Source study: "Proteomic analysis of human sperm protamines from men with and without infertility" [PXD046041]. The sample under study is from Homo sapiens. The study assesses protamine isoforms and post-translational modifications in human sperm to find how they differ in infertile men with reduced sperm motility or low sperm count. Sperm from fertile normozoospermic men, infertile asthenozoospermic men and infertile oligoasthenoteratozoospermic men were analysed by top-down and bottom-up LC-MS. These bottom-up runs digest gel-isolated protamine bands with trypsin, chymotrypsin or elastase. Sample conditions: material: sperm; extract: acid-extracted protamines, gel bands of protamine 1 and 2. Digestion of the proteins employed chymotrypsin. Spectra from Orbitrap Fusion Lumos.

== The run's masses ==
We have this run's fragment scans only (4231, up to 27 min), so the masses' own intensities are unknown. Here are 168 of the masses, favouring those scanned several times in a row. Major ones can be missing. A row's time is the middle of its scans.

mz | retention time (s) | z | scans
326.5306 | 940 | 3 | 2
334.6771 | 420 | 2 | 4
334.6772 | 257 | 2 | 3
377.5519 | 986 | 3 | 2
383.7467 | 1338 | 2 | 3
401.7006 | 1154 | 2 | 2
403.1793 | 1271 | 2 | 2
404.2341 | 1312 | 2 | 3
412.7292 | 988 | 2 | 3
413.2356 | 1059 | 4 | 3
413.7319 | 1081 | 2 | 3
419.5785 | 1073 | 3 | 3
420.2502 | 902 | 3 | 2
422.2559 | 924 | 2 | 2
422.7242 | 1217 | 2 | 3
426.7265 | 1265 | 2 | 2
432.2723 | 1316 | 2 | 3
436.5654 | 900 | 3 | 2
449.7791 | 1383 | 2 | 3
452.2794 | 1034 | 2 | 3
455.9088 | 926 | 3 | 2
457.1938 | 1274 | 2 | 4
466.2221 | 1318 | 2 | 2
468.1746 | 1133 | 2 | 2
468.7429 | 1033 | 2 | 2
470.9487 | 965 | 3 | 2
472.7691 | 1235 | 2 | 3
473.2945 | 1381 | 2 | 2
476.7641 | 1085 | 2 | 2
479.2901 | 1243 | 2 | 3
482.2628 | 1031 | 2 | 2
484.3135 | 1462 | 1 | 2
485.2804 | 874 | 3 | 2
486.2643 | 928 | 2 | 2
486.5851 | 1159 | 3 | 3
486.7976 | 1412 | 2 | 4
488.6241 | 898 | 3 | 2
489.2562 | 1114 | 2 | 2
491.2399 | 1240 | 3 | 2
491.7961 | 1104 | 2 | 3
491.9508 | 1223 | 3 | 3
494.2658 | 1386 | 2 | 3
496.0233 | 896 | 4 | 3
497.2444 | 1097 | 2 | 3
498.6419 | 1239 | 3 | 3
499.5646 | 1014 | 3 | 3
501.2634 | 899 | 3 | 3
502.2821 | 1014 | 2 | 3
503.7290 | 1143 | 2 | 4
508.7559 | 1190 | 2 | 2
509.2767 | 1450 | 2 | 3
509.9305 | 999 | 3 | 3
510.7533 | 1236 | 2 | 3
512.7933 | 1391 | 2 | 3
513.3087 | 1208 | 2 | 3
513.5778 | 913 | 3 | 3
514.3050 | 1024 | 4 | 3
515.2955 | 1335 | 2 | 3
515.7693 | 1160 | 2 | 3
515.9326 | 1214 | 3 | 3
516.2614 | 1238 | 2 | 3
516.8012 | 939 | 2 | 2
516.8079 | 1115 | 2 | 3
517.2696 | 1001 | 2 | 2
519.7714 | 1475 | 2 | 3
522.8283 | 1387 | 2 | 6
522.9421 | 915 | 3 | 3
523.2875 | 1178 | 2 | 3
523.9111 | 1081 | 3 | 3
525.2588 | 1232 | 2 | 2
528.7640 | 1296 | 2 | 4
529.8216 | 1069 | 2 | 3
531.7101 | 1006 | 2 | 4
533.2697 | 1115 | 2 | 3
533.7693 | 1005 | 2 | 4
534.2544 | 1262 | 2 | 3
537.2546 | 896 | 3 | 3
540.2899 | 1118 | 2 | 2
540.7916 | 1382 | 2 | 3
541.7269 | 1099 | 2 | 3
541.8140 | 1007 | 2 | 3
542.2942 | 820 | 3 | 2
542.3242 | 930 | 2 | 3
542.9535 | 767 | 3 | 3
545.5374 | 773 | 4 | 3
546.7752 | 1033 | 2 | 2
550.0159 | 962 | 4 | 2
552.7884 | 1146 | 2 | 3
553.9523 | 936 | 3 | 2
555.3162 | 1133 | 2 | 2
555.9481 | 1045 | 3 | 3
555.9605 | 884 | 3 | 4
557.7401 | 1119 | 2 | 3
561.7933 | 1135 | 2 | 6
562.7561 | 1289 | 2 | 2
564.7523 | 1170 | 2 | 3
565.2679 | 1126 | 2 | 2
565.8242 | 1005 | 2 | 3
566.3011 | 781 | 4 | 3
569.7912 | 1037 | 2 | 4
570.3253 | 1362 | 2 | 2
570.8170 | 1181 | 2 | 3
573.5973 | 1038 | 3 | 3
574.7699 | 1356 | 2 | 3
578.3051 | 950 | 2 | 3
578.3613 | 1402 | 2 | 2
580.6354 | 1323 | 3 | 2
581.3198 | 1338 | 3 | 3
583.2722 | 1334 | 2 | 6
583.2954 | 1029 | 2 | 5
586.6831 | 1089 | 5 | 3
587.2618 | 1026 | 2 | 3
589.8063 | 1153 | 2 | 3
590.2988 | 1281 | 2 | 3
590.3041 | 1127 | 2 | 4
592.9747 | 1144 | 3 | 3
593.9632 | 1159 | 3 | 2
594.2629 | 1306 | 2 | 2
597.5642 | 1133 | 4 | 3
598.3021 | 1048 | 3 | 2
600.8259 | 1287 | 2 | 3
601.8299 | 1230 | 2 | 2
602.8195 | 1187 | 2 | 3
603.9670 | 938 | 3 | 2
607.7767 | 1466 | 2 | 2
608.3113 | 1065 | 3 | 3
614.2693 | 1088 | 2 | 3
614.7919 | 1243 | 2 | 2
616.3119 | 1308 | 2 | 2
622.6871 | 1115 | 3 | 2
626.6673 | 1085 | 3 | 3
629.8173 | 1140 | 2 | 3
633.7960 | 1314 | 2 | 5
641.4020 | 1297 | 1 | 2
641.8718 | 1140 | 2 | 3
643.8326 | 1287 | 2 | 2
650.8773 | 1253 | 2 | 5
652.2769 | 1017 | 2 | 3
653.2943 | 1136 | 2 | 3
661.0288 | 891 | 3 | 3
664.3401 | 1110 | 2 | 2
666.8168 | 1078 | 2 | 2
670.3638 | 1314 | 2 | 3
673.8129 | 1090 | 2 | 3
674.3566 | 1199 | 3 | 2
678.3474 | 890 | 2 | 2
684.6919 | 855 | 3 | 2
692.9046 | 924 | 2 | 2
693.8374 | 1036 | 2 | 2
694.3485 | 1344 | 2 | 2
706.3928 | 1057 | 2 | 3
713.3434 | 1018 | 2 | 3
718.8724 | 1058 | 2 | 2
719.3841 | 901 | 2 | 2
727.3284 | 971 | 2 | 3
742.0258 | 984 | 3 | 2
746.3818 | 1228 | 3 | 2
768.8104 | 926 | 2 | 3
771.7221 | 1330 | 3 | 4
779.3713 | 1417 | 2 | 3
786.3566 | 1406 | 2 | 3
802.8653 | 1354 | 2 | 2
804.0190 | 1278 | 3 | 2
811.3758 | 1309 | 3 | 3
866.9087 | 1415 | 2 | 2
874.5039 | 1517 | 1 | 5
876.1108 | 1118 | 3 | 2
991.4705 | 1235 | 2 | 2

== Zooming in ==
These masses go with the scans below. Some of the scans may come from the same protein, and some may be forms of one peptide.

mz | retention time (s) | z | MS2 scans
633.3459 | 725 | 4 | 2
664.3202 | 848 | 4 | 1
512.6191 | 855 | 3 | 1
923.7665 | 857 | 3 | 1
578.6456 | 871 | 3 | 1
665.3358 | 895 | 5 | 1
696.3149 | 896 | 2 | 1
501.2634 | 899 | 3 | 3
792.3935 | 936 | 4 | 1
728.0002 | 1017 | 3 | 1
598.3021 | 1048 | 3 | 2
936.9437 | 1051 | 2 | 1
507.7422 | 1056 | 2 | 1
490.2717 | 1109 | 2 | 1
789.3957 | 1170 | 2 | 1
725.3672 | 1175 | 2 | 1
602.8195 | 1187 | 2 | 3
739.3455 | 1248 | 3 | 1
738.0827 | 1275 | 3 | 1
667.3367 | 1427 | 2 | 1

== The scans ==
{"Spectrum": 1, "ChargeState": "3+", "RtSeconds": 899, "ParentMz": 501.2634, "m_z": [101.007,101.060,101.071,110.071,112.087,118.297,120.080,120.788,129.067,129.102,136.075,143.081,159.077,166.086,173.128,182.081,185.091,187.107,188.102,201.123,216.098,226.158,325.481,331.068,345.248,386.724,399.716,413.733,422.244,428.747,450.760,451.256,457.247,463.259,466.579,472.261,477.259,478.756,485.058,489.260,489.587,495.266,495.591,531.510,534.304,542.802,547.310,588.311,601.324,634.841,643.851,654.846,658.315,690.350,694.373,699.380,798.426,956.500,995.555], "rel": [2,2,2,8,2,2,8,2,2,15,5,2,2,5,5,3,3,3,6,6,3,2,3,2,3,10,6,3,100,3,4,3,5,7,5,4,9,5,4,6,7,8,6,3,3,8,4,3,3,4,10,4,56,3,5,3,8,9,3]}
Proposed sequence: NTTTKGTPERLHF (confidence 0.99)
From: A-kinase anchor protein 3 (AKAP3, O75969)
Matched peaks:
y1 +F	166.09
y6	798.43
y6²⁺	399.72
y8 +GT	956.50
y8²⁺	478.76
y9²⁺ +K	542.80
y11²⁺ +TT	643.85
y12²⁺ +T	694.37
b2 +NT	216.10
y11-H2O²⁺	634.84
a2	188.10
precursor-H2O³⁺	495.27
precursor-NH3³⁺	495.59
immonium H	110.07
immonium R-NH3	112.09
immonium F	120.08

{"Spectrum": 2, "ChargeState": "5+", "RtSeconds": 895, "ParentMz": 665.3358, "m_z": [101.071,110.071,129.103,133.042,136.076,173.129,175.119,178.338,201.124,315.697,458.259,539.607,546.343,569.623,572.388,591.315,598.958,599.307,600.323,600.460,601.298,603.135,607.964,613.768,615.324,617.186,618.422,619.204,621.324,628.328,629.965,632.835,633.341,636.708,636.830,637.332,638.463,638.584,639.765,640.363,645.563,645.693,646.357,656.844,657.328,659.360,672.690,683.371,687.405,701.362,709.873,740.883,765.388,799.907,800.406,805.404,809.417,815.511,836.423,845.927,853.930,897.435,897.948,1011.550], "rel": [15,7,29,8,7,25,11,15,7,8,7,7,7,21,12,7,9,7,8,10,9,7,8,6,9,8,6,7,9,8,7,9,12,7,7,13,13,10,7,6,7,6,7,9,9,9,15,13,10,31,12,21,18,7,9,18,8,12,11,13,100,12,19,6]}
Proposed sequence: TVKETVC[Carbamidomethyl]PRTTQQSPEDC[Carbamidomethyl]DFKKDGLVKR (confidence 0.90)
From: Cathelicidin antimicrobial peptide (CAMP, P49913)
Matched peaks:
y1 +R	175.12
y5	572.39
y7 +KD	815.51
y11²⁺	683.37
y12²⁺ +D	740.88
y13²⁺ +E	805.40
y14²⁺ +P	853.93
y14³⁺	569.62
b2 +TV	201.12
b4 +KE	458.26
b11²⁺	637.33
b12²⁺ +Q	701.36
b13²⁺ +Q	765.39
b14³⁺ +S	539.61
b6-H2O	640.36
b11-H2O²⁺	628.33
b14-H2O²⁺	799.91
a2	173.13
internal PEDC[Carbamidomethyl]D	617.19
immonium Q	101.07
immonium C(cam)	133.04
b14-H2O²⁺ iso1	800.41

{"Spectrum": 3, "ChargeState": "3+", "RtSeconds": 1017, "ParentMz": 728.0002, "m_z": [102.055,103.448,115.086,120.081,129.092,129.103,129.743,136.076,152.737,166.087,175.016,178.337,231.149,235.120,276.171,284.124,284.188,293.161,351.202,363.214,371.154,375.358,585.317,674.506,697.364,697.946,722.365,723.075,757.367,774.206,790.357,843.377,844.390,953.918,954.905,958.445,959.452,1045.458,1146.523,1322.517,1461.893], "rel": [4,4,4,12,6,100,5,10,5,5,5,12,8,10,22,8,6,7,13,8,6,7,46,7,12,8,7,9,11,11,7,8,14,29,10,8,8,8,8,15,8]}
Proposed sequence: FKPGESFGGETSNSGDPHKGF (confidence 0.90)
From: A-kinase anchor protein 3 (AKAP3, O75969)
Matched peaks:
y1 +F	166.09
y3 +KG	351.20
y5 +PH	585.32
y5²⁺	293.16
y7 +GD	757.37
y8 +S	844.39
y9 +N	958.45
y10 +S	1045.46
y11 +T	1146.52
y19²⁺	953.92
b2 +FK	276.17
internal PGE	284.12
internal PHK	363.21
internal PGES	371.15
immonium E	102.06
immonium F	120.08
y9 iso1	959.45

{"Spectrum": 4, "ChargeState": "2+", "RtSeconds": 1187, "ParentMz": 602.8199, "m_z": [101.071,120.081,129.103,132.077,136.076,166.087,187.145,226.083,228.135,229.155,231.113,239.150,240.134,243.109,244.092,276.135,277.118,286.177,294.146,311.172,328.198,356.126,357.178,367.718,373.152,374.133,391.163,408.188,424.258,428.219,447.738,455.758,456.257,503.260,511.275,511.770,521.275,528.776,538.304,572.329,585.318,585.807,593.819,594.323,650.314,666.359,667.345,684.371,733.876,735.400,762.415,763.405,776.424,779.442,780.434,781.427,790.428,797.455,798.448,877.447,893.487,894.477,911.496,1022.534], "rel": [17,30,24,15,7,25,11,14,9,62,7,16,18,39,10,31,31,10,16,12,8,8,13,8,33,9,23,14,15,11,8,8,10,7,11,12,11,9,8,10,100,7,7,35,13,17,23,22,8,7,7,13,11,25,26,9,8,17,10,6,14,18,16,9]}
Proposed sequence: QKALNEINQF (confidence 0.99)
From: Alpha-S2-casein (CSN1S2, P02663, Bos taurus), a common contaminant
Matched peaks:
y1 +F	166.09
y2 +Q	294.15
y3 +N	408.19
y4 +I	521.28
y5 +E	650.31
y7 +LN	877.45
b3 +QKA	328.20
b6 +LNE	684.37
b7 +I	797.46
b8 +N	911.50
b8²⁺	456.26
y2-H2O	276.14
y2-NH3	277.12
y3-NH3	391.16
y4-H2O	503.26
b2-H2O	239.15
b2-NH3	240.13
b3-NH3	311.17
b4-NH3	424.26
b5-NH3	538.30
b6-H2O	666.36
b6-NH3	667.35
b7-H2O	779.44
b7-NH3	780.43
b8-H2O	893.49
b8-NH3	894.48
b8-NH3²⁺	447.74
b9-NH3	1022.53
b9-H2O²⁺	511.28
b9-NH3²⁺	511.77
a1	101.07
precursor-H2O²⁺	593.82
internal NE-H2O	226.08
internal LN	228.14
internal NQ	243.11
internal NE	244.09
internal LNE	357.18
internal ALNE	428.22
immonium F	120.08

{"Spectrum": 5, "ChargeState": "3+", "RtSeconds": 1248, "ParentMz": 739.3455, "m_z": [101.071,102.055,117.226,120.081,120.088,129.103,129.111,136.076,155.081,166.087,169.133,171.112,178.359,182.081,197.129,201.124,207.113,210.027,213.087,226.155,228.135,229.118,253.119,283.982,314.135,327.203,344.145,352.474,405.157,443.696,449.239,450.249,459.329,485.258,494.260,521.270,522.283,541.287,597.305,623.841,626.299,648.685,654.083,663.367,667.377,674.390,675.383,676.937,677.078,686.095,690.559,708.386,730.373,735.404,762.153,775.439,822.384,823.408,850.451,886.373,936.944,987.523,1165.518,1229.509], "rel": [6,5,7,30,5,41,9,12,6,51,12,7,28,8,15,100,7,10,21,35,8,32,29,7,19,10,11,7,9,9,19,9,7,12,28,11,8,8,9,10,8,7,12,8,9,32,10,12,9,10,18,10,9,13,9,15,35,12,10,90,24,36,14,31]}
Proposed sequence: DLDPRPTM[Oxidation]DGDPDTPKPVSF (confidence 0.90)
From: Cathelicidin antimicrobial peptide (CAMP, P49913)
Matched peaks:
y1 +F	166.09
y2 +S	253.12
y4 +PV	449.24
y6 +PK	674.39
y7 +T	775.44
y9 +PD	987.52
y9²⁺	494.26
y17²⁺	936.94
b2 +DL	229.12
b3 +D	344.15
b5 +PR	597.31
b11	1229.51
y9-H2O²⁺	485.26
b11-CH4SO	1165.52
a2	201.12
internal PV-CO	169.13
internal PV	197.13
internal DP	213.09
internal PK	226.16
internal PDT	314.14
internal TPK	327.20
immonium F	120.08

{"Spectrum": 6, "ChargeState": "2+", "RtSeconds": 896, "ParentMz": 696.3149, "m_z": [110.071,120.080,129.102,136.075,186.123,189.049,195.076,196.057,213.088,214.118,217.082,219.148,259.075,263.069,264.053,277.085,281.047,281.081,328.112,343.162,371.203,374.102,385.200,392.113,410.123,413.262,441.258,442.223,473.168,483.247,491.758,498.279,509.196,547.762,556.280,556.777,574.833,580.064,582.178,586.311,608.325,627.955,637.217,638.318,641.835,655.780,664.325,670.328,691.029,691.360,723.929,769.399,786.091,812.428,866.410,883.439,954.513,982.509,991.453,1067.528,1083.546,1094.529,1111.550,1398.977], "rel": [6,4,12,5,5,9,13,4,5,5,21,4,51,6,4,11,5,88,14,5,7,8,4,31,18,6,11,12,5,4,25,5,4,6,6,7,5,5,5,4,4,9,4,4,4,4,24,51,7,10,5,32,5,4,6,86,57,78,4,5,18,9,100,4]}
Proposed sequence: RGQVGGDVNVEM[Oxidation]D (confidence 0.99)
From: Keratin, type I cytoskeletal 14 (KRT14, P02533) (or a close relative), a common contaminant
Matched peaks:
y2 +M[Oxidation]D	281.08
y3 +E	410.12
y4 +V	509.20
b4	441.26
b5 +G	498.28
b7 +GD	670.33
b8 +V	769.40
b8²⁺	385.20
b9 +N	883.44
b9²⁺	442.22
b10 +V	982.51
b10²⁺	491.76
b11 +E	1111.55
b11²⁺	556.28
y2-CH4SO	217.08
y2-H2O	263.07
y3-H2O	392.11
b9-NH3	866.41
b10-NH3²⁺	483.25
b11-NH3	1094.53
b11-NH3²⁺	547.76
a4	413.26
a10	954.51
internal VN-CO	186.12
internal VN	214.12
internal EM[Oxidation]-H2O	259.08
internal EM[Oxidation]	277.09
internal NVE	343.16
b11²⁺ iso1	556.78

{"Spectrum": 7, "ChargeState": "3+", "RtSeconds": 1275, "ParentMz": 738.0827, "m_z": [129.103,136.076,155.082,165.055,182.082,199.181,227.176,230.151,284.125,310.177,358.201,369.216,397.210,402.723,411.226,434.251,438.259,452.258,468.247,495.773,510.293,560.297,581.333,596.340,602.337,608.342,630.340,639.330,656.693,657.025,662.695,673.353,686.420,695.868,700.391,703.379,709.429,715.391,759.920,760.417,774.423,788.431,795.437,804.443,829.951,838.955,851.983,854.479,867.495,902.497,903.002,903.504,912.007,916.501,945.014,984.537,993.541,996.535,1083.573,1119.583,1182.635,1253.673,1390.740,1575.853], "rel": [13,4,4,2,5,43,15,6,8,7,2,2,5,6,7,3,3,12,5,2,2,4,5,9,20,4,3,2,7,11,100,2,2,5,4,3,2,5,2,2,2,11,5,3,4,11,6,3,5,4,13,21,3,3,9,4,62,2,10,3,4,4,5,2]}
Proposed sequence: LLPGELAKHAVSEGTKAVTKY (confidence 0.99)
From: Histone H2B type 1-A (H2BC1, Q96A08) (or a close relative)
Matched peaks:
y1 +Y	182.08
y2 +K	310.18
y3 +T	411.23
y5 +AV	581.33
y6 +K	709.43
y8 +GT	867.50
y8²⁺	434.25
y9 +E	996.54
y10 +S	1083.57
y11 +V	1182.64
y12 +A	1253.67
y13 +H	1390.74
y13²⁺	695.87
y14²⁺ +K	759.92
y15²⁺ +A	795.44
y17²⁺ +EL	916.50
y18²⁺ +G	945.01
y19²⁺ +P	993.54
y19³⁺	662.70
y20³⁺ +L	700.39
b2 +LL	227.18
b5 +PGE	510.29
b17²⁺	851.98
y19-H2O²⁺	984.54
a2	199.18
internal PG	155.08
internal TK	230.15
internal PGE	284.13
internal LPGE	397.21
internal PGELA	468.25
internal PGELAK	596.34
immonium Y	136.08
y14²⁺ iso1	760.42

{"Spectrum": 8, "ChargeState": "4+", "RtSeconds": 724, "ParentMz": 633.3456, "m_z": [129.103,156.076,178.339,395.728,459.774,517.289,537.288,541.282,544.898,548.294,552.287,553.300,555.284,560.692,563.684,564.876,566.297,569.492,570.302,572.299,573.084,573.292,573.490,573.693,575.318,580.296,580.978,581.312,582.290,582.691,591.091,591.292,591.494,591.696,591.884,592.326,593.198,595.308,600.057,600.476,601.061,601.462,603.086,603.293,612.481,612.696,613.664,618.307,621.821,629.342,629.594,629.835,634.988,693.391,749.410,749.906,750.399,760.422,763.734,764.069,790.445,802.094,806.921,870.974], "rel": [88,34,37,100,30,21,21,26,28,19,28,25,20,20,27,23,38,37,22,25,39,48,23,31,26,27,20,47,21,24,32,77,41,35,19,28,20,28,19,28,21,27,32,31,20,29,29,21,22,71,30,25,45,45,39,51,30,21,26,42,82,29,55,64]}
Proposed sequence: KIKESTKERQGPDDKPPSKKSF (confidence 0.60); else something else (confidence 0.40)
From: A-kinase anchor protein 3 (AKAP3, O75969), if the peptide is right
Matched peaks:
y6	693.39
y7 +P	790.45
y7²⁺	395.73
y8²⁺ +K	459.77
y9²⁺ +D	517.29
y20³⁺	763.73
b13²⁺	749.41
b14²⁺ +D	806.92
b15²⁺ +K	870.97
b15³⁺	580.98
y10-NH3²⁺	566.30
b13²⁺ iso1	749.91
y20³⁺ iso1	764.07

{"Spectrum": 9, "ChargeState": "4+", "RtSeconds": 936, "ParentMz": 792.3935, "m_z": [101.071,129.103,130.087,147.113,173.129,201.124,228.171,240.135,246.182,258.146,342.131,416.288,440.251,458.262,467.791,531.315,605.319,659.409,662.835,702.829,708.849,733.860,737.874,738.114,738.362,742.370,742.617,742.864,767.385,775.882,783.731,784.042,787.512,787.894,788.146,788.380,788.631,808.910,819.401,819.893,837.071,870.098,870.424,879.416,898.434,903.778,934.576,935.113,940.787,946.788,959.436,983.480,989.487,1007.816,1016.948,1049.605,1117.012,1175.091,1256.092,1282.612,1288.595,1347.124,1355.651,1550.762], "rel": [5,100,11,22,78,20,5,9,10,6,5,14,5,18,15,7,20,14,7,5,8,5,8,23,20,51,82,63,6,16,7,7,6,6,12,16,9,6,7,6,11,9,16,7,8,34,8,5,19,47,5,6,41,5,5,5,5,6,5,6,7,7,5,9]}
Compared with scan 2, the neutral mass is about 156.10 Da lighter. The peaks in common include that scan's b2 and b4. Shifted by that mass, divided by the ion's charge: that scan's y5 to 416.29 (y4 here), y7 to 659.41 (y6 here), y11²⁺ to 605.32 (y10²⁺ here), y12²⁺ to 662.84 (y11²⁺ here), y14²⁺ to 775.88 (y13²⁺ here).
Proposed sequence: TVKETVC[Carbamidomethyl]PRTTQQSPEDC[Carbamidomethyl]DFKKDGLVK (confidence 0.99)
From: Cathelicidin antimicrobial peptide (CAMP, P49913)
Matched peaks:
y1 +K	147.11
y2 +V	246.18
y4 +GL	416.29
y5 +D	531.32
y6 +K	659.41
y7 +K	787.51
y8 +F	934.58
y8²⁺	467.79
y9 +D	1049.61
y10²⁺ +C[Carbamidomethyl]	605.32
y11²⁺ +D	662.84
y13 +PE	1550.76
y13²⁺	775.88
y14²⁺ +S	819.40
y20²⁺	1175.09
y20³⁺	783.73
y21³⁺ +C[Carbamidomethyl]	837.07
y22³⁺ +V	870.10
y23³⁺ +T	903.78
y24³⁺ +E	946.79
y25³⁺ +K	989.49
y25⁴⁺	742.37
b2 +TV	201.12
b4 +KE	458.26
b14²⁺	808.91
b19²⁺	1117.01
b22³⁺ +FKK	879.42
y1-H2O	129.10
y1-NH3	130.09
y2-H2O	228.17
b4-H2O	440.25
b8-NH3	898.43
a2	173.13
precursor-H2O⁴⁺	787.89
precursor-NH3⁴⁺	788.15
internal KE-H2O	240.14
internal KE	258.15
internal PED	342.13
immonium Q	101.07
y25⁴⁺ iso1	742.62
y25⁴⁺ iso2	742.86

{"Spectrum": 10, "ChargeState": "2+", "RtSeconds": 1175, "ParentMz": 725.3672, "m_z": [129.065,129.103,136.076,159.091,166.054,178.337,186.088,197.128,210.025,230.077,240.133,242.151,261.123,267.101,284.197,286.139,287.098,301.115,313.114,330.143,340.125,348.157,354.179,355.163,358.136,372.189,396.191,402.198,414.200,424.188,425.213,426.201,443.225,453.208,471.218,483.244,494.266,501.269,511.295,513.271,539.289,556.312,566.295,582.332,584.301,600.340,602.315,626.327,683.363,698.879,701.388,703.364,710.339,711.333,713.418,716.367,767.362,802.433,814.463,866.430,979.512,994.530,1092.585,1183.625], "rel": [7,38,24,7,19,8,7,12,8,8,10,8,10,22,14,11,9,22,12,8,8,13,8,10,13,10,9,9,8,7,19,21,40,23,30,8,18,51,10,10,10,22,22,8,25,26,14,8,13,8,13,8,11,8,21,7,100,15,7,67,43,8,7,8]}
Proposed sequence: AGGDGLLVGSEKVTM[Oxidation] (confidence 0.99)
From: Keratin, type I cytoskeletal 14 (KRT14, P02533) (or a close relative), a common contaminant
Matched peaks:
y1 +M[Oxidation]	166.05
y2 +T	267.10
y4 +KV	494.27
y6 +SE	710.34
y7 +G	767.36
y8 +V	866.43
y9 +L	979.51
y10 +L	1092.59
b2 +AG	129.07
b3 +G	186.09
b4 +D	301.12
b5 +G	358.14
b6 +L	471.22
b7 +L	584.30
b8 +V	683.36
b13	1183.63
y3-H2O	348.16
y7-CH4SO	703.36
y8-CH4SO	802.43
y8-NH3²⁺	425.21
b5-H2O	340.13
b6-H2O	453.21
b7-H2O	566.30
a5	330.14
a6	443.23
a7	556.31
precursor-H2O²⁺	716.37
internal GGD	230.08
internal GLL	284.20
internal DGL	286.14
internal GGDG	287.10
internal GSEK	402.20

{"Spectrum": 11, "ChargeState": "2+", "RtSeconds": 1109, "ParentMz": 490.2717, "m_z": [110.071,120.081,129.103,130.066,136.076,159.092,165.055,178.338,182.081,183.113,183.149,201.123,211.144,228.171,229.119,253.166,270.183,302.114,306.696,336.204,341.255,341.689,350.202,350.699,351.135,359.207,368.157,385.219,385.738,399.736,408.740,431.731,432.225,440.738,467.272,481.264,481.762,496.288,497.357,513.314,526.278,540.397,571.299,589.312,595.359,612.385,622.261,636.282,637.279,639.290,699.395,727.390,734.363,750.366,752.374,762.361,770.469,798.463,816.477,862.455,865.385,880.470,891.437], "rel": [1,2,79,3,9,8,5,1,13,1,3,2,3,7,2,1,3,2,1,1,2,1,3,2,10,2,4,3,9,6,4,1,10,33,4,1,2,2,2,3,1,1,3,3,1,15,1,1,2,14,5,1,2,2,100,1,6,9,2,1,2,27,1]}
Proposed sequence: VKIRDWY (confidence 0.99)
From: Keratin, type I cytoskeletal 14 (KRT14, P02533) (or a close relative), a common contaminant
Matched peaks:
y1 +Y	182.08
y2 +W	368.16
y4 +RD	639.29
y5 +I	752.37
y6 +K	880.47
y6²⁺	440.74
b2 +VK	228.17
b3 +I	341.26
b4 +R	497.36
b5 +D	612.39
b5²⁺	306.70
b6 +W	798.46
b6²⁺	399.74
y4-NH3	622.26
y5-H2O	734.36
y6-H2O	862.46
y6-H2O²⁺	431.73
y6-NH3²⁺	432.23
b2-NH3	211.14
b5-NH3	595.36
a6	770.47
precursor-H2O²⁺	481.26
precursor-NH3²⁺	481.76
internal DW	302.11
internal IRD	385.22
internal KIRD	513.31
internal IRDW	571.30
immonium Y	136.08
immonium W	159.09

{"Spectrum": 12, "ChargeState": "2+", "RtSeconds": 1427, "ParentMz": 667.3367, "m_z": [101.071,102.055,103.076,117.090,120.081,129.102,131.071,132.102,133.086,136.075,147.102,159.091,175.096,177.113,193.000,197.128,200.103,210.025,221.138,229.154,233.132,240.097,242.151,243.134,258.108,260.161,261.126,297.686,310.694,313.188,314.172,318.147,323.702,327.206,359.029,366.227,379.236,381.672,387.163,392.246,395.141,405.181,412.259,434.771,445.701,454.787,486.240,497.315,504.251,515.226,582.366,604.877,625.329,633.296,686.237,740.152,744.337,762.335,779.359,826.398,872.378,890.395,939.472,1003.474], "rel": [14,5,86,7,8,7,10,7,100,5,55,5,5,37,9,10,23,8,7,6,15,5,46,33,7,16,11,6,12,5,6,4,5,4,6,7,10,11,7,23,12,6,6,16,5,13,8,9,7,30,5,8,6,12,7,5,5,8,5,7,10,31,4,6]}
Proposed sequence: M[Oxidation]IGSVEEQLAQL (confidence 0.99)
From: Keratin, type I cytoskeletal 14 (KRT14, P02533) (or a close relative), a common contaminant
Matched peaks:
y1 +L	132.10
y2 +Q	260.16
b2 +M[Oxidation]I	261.13
b3 +G	318.15
b4 +S	405.18
b5 +V	504.25
b6 +E	633.30
b7 +E	762.34
b8 +Q	890.40
b9 +L	1003.47
y2-H2O	242.15
y2-NH3	243.13
y3-H2O	313.19
y3-NH3	314.17
b2-CH4SO	197.13
b4-H2O	387.16
b5-H2O	486.24
b7-H2O	744.34
b8-CH4SO	826.40
b8-H2O	872.38
a2	233.13
immonium Q	101.07
immonium E	102.06

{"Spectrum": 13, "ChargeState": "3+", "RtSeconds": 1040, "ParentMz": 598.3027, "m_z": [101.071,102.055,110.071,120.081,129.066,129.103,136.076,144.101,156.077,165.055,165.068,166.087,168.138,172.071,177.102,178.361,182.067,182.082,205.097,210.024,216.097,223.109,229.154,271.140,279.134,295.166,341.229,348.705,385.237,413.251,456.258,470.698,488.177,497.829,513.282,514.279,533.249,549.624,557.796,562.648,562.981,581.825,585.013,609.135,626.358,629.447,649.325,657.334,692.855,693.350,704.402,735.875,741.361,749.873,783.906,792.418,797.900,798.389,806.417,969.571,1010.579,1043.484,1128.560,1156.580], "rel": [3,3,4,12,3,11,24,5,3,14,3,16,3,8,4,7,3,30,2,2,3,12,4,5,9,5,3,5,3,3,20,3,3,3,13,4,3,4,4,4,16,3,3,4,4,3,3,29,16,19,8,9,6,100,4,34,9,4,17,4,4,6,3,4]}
Proposed sequence: RAIDGINQRSSDANLY (confidence 0.98)
From: Cathelicidin antimicrobial peptide (CAMP, P49913)
Matched peaks:
y1 +Y	182.08
y2 +L	295.17
b3 +RAI	341.23
b4 +D	456.26
b5 +G	513.28
b6 +I	626.36
b12²⁺	657.33
b13²⁺ +A	692.86
b14²⁺ +N	749.87
b15²⁺ +L	806.42
b14-NH3²⁺	741.36
b15-NH3²⁺	797.90
immonium Q	101.07
immonium Y	136.08
b13²⁺ iso1	693.35

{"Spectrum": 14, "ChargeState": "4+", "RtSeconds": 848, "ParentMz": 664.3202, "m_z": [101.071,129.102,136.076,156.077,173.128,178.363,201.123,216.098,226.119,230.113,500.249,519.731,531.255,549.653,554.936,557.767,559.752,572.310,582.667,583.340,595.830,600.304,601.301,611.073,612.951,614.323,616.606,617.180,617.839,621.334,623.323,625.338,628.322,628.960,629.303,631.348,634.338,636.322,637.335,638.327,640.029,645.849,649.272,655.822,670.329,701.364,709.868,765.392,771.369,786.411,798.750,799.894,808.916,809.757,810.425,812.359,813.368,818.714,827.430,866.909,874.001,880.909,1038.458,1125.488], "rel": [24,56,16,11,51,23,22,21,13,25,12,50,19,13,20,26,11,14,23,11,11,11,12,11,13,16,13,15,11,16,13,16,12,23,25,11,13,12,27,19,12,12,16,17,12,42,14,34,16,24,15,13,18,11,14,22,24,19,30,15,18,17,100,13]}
Against scan 9, the neutral mass is about 512.29 Da lighter. The peaks in common include scan 9's b2 and b14²⁺. Moved by the same mass, divided by the ion's charge: that scan's y13 to 1038.46 (y8 here), y13²⁺ to 519.73 (y8²⁺ here), y25³⁺ to 818.71 (y20³⁺ here).
Proposed sequence: TVKETVC[Carbamidomethyl]PRTTQQSPEDC[Carbamidomethyl]DFKK (confidence 0.90)
From: Cathelicidin antimicrobial peptide (CAMP, P49913)
Matched peaks:
y6	812.36
y8 +PE	1038.46
y8²⁺	519.73
y9 +S	1125.49
y15³⁺	612.95
y20³⁺	818.71
b2 +TV	201.12
b11²⁺	637.34
b12²⁺ +Q	701.36
b13²⁺ +Q	765.39
b14²⁺ +S	808.92
y1-H2O	129.10
b11-H2O²⁺	628.32
b14-H2O²⁺	799.89
a2	173.13
immonium Q	101.07

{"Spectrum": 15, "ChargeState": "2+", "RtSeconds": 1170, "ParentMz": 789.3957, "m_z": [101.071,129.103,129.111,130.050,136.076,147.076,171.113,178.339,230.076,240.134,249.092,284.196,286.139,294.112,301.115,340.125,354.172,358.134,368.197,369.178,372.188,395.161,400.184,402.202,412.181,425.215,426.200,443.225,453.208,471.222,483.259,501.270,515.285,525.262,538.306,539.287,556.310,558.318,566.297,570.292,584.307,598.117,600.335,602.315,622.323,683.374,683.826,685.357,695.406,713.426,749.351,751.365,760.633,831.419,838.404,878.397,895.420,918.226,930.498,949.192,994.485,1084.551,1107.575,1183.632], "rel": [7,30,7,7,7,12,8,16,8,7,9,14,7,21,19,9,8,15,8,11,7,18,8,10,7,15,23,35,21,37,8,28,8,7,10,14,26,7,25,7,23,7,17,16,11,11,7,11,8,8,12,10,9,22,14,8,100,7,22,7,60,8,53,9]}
Against scan 10, this peptide measures about 128.06 Da heavier. Recurring here: scan 10's b4, b5, b6, b7, b8 and b13. Moved by the same mass: scan 10's y1 to 294.11 (y2 here), y2 to 395.16 (y3 here), y4 to 622.32 (y5 here), y6 to 838.40 (y7 here), y7 to 895.42 (y8 here).
Proposed sequence: AGGDGLLVGSEKVTM[Oxidation]Q (confidence 0.99)
From: Keratin, type I cytoskeletal 14 (KRT14, P02533) (or a close relative), a common contaminant
Matched peaks:
y1 +Q	147.08
y2 +M[Oxidation]	294.11
y3 +T	395.16
y5 +KV	622.32
y6 +E	751.37
y7 +S	838.40
y8 +G	895.42
y9 +V	994.49
y10 +L	1107.58
b4	301.12
b5 +G	358.13
b6 +L	471.22
b7 +L	584.31
b8 +V	683.37
b12	1084.55
b13 +V	1183.63
y1-NH3	130.05
y8-CH4SO	831.42
y8-NH3	878.40
y11-NH3²⁺	602.32
b5-H2O	340.13
b6-H2O	453.21
b7-H2O	566.30
a2	101.07
a6	443.23
a7	556.31
internal GL	171.11
internal GGD	230.08
internal TM[Oxidation]	249.09
internal GLL	284.20
internal DGL	286.14
internal GSEK	402.20

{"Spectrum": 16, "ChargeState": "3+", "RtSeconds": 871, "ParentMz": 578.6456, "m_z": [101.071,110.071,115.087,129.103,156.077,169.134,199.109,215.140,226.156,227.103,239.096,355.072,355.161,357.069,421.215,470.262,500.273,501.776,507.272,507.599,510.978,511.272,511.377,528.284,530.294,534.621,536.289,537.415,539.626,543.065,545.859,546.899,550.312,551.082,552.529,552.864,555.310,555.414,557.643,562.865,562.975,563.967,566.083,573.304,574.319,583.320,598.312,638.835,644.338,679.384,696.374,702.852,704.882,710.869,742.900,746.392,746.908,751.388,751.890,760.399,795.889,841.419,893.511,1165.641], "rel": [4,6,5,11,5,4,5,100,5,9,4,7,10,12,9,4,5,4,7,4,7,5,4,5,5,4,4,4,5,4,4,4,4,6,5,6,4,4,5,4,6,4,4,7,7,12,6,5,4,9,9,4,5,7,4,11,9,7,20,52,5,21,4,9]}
Proposed sequence: KRDQSPEPKVPEQPV (confidence 0.90)
From: A-kinase anchor protein 3 (AKAP3, O75969)
Matched peaks:
y2 +PV	215.14
y8	893.51
b4	528.28
b7 +SPE	841.42
b7²⁺	421.22
b10 +PKV	1165.64
b10²⁺	583.32
b12²⁺ +PE	696.37
b13²⁺ +Q	760.40
b4-NH3	511.27
b10-H2O²⁺	574.32
b13-H2O²⁺	751.39
b13-NH3²⁺	751.89
internal PE-CO	199.11
internal PK	226.16
internal PE	227.10
internal PEQ	355.16
internal PKVPEQ	679.38
immonium Q	101.07

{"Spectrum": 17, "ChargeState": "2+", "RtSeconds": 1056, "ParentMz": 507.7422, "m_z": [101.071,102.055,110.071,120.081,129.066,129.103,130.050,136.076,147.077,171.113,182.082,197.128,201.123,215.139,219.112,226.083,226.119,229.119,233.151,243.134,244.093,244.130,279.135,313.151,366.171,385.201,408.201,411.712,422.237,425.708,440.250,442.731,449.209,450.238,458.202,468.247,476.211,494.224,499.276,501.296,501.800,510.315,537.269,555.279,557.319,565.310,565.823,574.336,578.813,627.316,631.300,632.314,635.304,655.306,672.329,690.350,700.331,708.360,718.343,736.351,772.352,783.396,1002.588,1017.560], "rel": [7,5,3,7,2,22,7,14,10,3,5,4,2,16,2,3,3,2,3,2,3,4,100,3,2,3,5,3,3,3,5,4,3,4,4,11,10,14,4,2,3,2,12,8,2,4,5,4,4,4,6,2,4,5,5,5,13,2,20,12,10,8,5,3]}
Proposed sequence: EIKDYSPY (confidence 0.99)
From: Keratin, type I cytoskeletal 14 (KRT14, P02533) (or a close relative), a common contaminant
Matched peaks:
y1 +Y	182.08
y2 +P	279.14
y6	772.35
b2 +EI	243.13
b6	736.35
b4-H2O	468.25
b6-H2O	718.34
b7-H2O²⁺	408.20
a1	102.06
a2	215.14
a6	708.36
internal KD	244.13
internal KDYS	494.22
immonium Y	136.08

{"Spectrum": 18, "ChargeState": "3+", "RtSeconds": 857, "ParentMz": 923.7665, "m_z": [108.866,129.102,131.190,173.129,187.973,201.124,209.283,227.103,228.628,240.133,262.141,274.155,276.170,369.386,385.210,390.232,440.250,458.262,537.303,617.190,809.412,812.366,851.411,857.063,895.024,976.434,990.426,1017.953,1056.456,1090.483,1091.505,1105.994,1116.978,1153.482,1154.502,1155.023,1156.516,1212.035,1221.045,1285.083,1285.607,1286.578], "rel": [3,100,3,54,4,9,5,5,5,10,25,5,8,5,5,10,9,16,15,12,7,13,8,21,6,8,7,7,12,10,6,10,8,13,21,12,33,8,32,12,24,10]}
Compared with scan 14, this peptide measures about 115.03 Da heavier. Shared peaks include that scan's b2. Moved by the same mass, divided by the ion's charge: that scan's y8 to 1153.48 (y9 here), y20³⁺ to 857.06 (y21³⁺ here).
Proposed sequence: TVKETVC[Carbamidomethyl]PRTTQQSPEDC[Carbamidomethyl]DFKKD (confidence 0.99)
From: Cathelicidin antimicrobial peptide (CAMP, P49913)
Matched peaks:
y2 +KD	262.14
y3 +K	390.23
y4 +F	537.30
y6 +C[Carbamidomethyl]D	812.37
y9 +PED	1153.48
y16²⁺	976.43
y17²⁺ +C[Carbamidomethyl]	1056.46
y18²⁺ +V	1105.99
y19²⁺ +T	1156.52
y20²⁺ +E	1221.05
y21²⁺ +K	1285.08
y21³⁺	857.06
b2 +TV	201.12
b4 +KE	458.26
b19²⁺	1116.98
y20-H2O²⁺	1212.04
b4-H2O	440.25
a2	173.13
internal PE	227.10
internal FK	276.17
internal PEDC[Carbamidomethyl]D	617.19

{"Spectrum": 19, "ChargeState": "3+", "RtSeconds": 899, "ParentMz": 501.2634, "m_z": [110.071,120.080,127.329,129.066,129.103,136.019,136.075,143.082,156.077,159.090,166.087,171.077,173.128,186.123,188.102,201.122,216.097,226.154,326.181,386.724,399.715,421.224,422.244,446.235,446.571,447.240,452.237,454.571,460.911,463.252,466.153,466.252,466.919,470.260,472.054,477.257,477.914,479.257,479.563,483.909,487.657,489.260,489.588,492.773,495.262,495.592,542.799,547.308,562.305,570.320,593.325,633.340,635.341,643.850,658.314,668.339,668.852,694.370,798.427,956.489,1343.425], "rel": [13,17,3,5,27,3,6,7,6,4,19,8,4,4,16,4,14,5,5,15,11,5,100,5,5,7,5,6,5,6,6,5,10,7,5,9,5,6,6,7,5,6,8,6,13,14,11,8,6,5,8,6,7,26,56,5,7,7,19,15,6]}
The same precursor as scan 1 and at about the same time. Shared peaks include that scan's b2, y1, y6, y6²⁺, y8, y9²⁺, y11²⁺ and y12²⁺.
Proposed sequence: NTTTKGTPERLHF (confidence 0.99)
From: A-kinase anchor protein 3 (AKAP3, O75969)
Matched peaks:
y1 +F	166.09
y6	798.43
y6²⁺	399.72
y8 +GT	956.49
y9²⁺ +K	542.80
y10²⁺ +T	593.33
y11²⁺ +T	643.85
y12²⁺ +T	694.37
y12³⁺	463.25
b2 +NT	216.10
b12²⁺	668.85
y11-NH3²⁺	635.34
a2	188.10
precursor-H2O³⁺	495.26
precursor-NH3³⁺	495.59
immonium H	110.07
immonium F	120.08

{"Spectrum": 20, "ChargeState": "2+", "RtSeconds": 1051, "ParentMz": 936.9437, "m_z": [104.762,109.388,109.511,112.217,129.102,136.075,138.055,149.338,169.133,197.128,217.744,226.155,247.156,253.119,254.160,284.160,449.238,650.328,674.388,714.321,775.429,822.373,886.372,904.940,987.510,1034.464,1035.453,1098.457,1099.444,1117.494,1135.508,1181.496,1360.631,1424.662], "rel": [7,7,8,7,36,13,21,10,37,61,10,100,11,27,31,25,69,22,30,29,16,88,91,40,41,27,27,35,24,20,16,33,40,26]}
Against scan 5, the neutral mass is about 343.14 Da lighter. Recurring here: that scan's y2, y4, y6, y7 and y9. Moved by the same mass: scan 5's b5 to 254.16 (b2 here), b11 to 886.37 (b8 here).
Proposed sequence: PRPTM[Oxidation]DGDPDTPKPVSF (confidence 0.90)
From: Cathelicidin antimicrobial peptide (CAMP, P49913)
Matched peaks:
y2 +SF	253.12
y4 +PV	449.24
y6 +PK	674.39
y7 +T	775.43
y9 +PD	987.51
b2 +PR	254.16
b6	714.32
b8 +GD	886.37
b10 +PD	1098.46
b13 +TPK	1424.66
b6-CH4SO	650.33
b8-CH4SO	822.37
b11-H2O	1181.50
precursor-CH4SO²⁺	904.94
internal PVS	284.16

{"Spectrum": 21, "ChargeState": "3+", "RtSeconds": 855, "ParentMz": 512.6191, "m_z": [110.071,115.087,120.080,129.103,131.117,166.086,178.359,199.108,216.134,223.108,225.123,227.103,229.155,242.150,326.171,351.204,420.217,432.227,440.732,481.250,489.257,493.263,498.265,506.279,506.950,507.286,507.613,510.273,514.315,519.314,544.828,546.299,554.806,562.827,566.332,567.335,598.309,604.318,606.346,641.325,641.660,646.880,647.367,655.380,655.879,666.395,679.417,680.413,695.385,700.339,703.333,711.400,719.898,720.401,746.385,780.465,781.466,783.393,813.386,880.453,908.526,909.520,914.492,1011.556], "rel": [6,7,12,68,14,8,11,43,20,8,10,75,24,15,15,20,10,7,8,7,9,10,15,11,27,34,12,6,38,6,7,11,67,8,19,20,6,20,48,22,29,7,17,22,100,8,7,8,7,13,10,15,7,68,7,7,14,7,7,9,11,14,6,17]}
Proposed sequence: PEVSSKGATISKKGF (confidence 0.99)
From: Histone H2B type 1-A (H2BC1, Q96A08)
Matched peaks:
y1 +F	166.09
y2 +G	223.11
y3 +K	351.20
y5 +SK	566.33
y6 +I	679.42
y7 +T	780.47
y9 +GA	908.53
y13²⁺	655.38
y14²⁺ +E	719.90
b2 +PE	227.10
b3 +V	326.17
b9-H2O²⁺	420.22
a2	199.11
precursor-NH3³⁺	506.95
immonium F	120.08
precursor-NH3³⁺ iso1	507.29

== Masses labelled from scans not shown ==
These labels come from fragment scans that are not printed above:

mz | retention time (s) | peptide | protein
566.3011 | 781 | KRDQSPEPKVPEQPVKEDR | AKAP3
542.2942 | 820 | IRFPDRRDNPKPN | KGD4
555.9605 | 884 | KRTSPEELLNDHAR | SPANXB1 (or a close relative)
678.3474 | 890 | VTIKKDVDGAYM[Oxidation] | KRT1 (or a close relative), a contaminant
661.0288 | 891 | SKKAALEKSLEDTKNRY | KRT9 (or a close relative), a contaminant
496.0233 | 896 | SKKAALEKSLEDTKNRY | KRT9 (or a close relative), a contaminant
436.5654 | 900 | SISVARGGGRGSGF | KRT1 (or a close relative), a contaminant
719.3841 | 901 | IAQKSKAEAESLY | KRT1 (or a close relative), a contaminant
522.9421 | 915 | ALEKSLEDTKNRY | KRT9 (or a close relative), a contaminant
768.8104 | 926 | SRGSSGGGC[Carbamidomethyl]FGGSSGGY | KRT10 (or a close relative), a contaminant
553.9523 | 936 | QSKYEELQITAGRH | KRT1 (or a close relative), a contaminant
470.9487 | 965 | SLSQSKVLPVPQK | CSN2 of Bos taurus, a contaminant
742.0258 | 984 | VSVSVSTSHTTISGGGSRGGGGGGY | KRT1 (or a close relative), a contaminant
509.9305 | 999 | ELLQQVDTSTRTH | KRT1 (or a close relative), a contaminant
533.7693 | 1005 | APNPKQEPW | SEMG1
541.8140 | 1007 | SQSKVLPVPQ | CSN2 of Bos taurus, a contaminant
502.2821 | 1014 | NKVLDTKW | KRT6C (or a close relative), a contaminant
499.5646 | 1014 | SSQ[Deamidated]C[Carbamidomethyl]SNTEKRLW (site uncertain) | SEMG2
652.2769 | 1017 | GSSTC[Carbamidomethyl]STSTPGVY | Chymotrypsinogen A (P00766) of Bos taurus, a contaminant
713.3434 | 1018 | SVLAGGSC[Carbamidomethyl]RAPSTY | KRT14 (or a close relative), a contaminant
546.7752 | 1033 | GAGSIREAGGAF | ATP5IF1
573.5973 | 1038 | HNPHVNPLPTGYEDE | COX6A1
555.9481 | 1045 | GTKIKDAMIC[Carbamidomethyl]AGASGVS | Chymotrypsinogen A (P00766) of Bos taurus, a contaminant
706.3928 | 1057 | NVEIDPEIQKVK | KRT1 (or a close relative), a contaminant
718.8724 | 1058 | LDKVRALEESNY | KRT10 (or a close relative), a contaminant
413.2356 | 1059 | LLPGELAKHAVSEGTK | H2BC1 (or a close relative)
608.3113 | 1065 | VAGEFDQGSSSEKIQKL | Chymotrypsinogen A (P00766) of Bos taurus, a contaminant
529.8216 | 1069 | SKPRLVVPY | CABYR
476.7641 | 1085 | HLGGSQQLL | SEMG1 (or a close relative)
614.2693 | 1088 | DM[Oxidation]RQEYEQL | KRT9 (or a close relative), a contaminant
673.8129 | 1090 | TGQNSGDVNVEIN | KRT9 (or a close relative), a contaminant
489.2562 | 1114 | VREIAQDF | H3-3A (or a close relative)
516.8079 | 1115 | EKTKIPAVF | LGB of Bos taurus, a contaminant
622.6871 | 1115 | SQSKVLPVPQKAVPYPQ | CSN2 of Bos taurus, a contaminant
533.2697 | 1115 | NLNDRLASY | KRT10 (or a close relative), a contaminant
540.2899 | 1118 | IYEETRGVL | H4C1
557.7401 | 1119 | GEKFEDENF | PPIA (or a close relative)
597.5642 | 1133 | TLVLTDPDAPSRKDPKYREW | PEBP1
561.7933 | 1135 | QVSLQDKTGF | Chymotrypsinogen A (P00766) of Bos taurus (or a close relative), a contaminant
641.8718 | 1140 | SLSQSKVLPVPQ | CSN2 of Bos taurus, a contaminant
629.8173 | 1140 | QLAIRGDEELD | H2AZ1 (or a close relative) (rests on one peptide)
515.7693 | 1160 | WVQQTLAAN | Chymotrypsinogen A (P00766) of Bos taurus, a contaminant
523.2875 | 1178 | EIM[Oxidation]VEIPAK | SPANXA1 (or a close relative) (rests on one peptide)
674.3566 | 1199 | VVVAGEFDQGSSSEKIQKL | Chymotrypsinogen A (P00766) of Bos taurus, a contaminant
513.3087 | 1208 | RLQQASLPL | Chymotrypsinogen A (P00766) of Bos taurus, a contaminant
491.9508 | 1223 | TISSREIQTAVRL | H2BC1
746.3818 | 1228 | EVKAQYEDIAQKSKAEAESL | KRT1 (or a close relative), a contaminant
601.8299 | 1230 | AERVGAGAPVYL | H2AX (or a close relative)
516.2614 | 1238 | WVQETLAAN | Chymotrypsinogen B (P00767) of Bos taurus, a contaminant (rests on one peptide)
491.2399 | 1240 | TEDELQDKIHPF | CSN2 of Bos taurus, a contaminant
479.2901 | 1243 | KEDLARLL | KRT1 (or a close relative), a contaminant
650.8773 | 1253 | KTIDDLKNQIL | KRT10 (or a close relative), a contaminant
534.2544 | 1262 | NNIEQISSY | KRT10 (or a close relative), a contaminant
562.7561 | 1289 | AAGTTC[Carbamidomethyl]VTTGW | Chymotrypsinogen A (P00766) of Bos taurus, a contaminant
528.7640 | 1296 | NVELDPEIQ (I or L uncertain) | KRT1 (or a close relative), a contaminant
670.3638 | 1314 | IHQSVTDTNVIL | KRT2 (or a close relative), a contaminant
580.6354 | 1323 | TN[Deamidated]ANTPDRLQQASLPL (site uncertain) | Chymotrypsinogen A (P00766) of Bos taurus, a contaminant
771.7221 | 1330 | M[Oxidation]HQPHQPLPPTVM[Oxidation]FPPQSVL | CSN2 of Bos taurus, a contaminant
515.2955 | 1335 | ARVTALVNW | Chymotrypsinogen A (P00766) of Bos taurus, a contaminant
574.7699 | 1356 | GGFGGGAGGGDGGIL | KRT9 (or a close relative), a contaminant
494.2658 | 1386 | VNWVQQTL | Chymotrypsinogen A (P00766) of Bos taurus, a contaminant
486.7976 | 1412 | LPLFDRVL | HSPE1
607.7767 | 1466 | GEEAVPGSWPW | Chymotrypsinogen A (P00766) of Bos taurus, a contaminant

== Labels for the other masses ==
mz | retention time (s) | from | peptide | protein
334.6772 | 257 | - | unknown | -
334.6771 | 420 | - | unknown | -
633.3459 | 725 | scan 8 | KIKESTKERQGPDDKPPSKKSF (uncertain) | AKAP3, if the peptide is right
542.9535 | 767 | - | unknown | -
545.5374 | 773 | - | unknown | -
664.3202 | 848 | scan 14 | TVKETVC[Carbamidomethyl]PRTTQQSPEDC[Carbamidomethyl]DFKK | CAMP
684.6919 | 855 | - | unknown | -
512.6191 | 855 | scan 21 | PEVSSKGATISKKGF | H2BC1
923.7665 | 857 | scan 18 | TVKETVC[Carbamidomethyl]PRTTQQSPEDC[Carbamidomethyl]DFKKD | CAMP
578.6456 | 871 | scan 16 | KRDQSPEPKVPEQPV | AKAP3
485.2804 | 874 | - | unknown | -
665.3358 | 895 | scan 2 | TVKETVC[Carbamidomethyl]PRTTQQSPEDC[Carbamidomethyl]DFKKDGLVKR | CAMP
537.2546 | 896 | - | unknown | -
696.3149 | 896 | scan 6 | RGQVGGDVNVEM[Oxidation]D | KRT14 (or a close relative), a contaminant
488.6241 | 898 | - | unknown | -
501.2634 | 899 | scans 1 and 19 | NTTTKGTPERLHF | AKAP3
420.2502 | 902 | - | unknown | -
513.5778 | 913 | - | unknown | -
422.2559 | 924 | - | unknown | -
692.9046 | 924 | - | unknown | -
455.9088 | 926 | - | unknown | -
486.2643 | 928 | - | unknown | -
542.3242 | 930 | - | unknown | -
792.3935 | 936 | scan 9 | TVKETVC[Carbamidomethyl]PRTTQQSPEDC[Carbamidomethyl]DFKKDGLVK | CAMP
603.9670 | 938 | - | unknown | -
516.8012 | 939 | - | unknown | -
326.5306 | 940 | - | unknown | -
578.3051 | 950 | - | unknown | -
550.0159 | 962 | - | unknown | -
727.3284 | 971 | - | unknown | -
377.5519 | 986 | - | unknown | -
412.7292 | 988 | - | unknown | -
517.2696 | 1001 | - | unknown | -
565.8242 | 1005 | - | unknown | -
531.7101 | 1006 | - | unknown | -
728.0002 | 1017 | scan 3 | FKPGESFGGETSNSGDPHKGF | AKAP3
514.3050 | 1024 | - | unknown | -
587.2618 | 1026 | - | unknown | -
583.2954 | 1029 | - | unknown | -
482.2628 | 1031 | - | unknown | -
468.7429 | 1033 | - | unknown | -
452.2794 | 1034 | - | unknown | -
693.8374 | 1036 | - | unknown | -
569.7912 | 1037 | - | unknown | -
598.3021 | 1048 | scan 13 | RAIDGINQRSSDANLY | CAMP
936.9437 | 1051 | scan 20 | PRPTM[Oxidation]DGDPDTPKPVSF | CAMP
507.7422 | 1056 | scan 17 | EIKDYSPY | KRT14 (or a close relative), a contaminant
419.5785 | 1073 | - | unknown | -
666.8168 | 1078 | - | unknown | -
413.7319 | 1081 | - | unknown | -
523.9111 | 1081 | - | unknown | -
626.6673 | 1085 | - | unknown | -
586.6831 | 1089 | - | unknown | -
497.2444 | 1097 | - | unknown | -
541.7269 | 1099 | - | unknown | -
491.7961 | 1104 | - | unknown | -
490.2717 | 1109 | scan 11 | VKIRDWY | KRT14 (or a close relative), a contaminant
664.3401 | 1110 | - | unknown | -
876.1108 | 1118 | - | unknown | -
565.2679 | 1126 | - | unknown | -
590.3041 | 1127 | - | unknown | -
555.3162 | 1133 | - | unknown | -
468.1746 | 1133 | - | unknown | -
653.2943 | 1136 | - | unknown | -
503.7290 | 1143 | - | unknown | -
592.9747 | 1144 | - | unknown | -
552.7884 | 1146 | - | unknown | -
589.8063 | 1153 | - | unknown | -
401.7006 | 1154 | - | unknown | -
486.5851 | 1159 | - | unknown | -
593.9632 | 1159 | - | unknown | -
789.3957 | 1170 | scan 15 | AGGDGLLVGSEKVTM[Oxidation]Q | KRT14 (or a close relative), a contaminant
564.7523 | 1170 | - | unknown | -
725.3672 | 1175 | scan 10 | AGGDGLLVGSEKVTM[Oxidation] | KRT14 (or a close relative), a contaminant
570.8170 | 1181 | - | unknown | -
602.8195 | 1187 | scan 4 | QKALNEINQF | CSN1S2 of Bos taurus, a contaminant
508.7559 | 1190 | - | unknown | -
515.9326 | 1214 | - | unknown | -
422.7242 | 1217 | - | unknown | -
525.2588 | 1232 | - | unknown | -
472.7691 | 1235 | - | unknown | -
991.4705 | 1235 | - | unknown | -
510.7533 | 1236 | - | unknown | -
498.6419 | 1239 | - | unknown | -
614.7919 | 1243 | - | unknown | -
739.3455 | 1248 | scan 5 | DLDPRPTM[Oxidation]DGDPDTPKPVSF | CAMP
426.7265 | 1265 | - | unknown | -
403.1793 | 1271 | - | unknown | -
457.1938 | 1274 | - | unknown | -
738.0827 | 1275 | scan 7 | LLPGELAKHAVSEGTKAVTKY | H2BC1 (or a close relative)
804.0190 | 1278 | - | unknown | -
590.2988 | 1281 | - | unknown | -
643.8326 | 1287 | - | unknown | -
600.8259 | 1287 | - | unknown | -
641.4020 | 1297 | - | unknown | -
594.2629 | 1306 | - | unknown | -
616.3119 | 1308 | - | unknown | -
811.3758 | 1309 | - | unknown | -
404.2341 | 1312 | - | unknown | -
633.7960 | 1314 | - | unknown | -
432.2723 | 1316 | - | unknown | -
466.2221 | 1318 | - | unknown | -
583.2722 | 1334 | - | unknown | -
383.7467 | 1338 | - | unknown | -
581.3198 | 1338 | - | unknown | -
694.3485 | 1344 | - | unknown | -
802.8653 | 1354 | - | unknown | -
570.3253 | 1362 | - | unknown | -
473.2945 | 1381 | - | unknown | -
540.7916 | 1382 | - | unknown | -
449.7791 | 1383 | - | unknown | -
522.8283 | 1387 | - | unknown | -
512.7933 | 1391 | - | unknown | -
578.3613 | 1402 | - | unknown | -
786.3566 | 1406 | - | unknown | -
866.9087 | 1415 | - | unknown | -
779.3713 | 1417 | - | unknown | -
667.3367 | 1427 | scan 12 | M[Oxidation]IGSVEEQLAQL | KRT14 (or a close relative), a contaminant
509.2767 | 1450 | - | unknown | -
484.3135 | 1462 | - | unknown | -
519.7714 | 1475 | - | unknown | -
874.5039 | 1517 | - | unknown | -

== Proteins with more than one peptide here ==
- Scans 1, 3, 16 and 19: 3 peptides of A-kinase anchor protein 3 (AKAP3, O75969). These scans cover residues 61-81, 87-99 and 608-622 of its 853 residues. Scan 8 may belong here too.
- Scans 2, 5, 9, 13, 14, 18 and 20: 7 peptides of Cathelicidin antimicrobial peptide (CAMP, P49913). These scans cover residues 41-56 and 60-107 of its 170 residues.
- Scans 6, 10, 11, 12, 15 and 17: 6 peptides of Keratin, type I cytoskeletal 14 (KRT14, P02533), a common contaminant. These scans cover residues 105-120, 145-151, 158-165, 261-273 and 376-387 of its 472 residues. 4 of the peptides could also come from a close relative.
- Scans 7 and 21: 2 peptides of Histone H2B type 1-A (H2BC1, Q96A08). These scans cover residues 2-16 and 103-123 of its 127 residues. 1 of the peptides could also come from a close relative.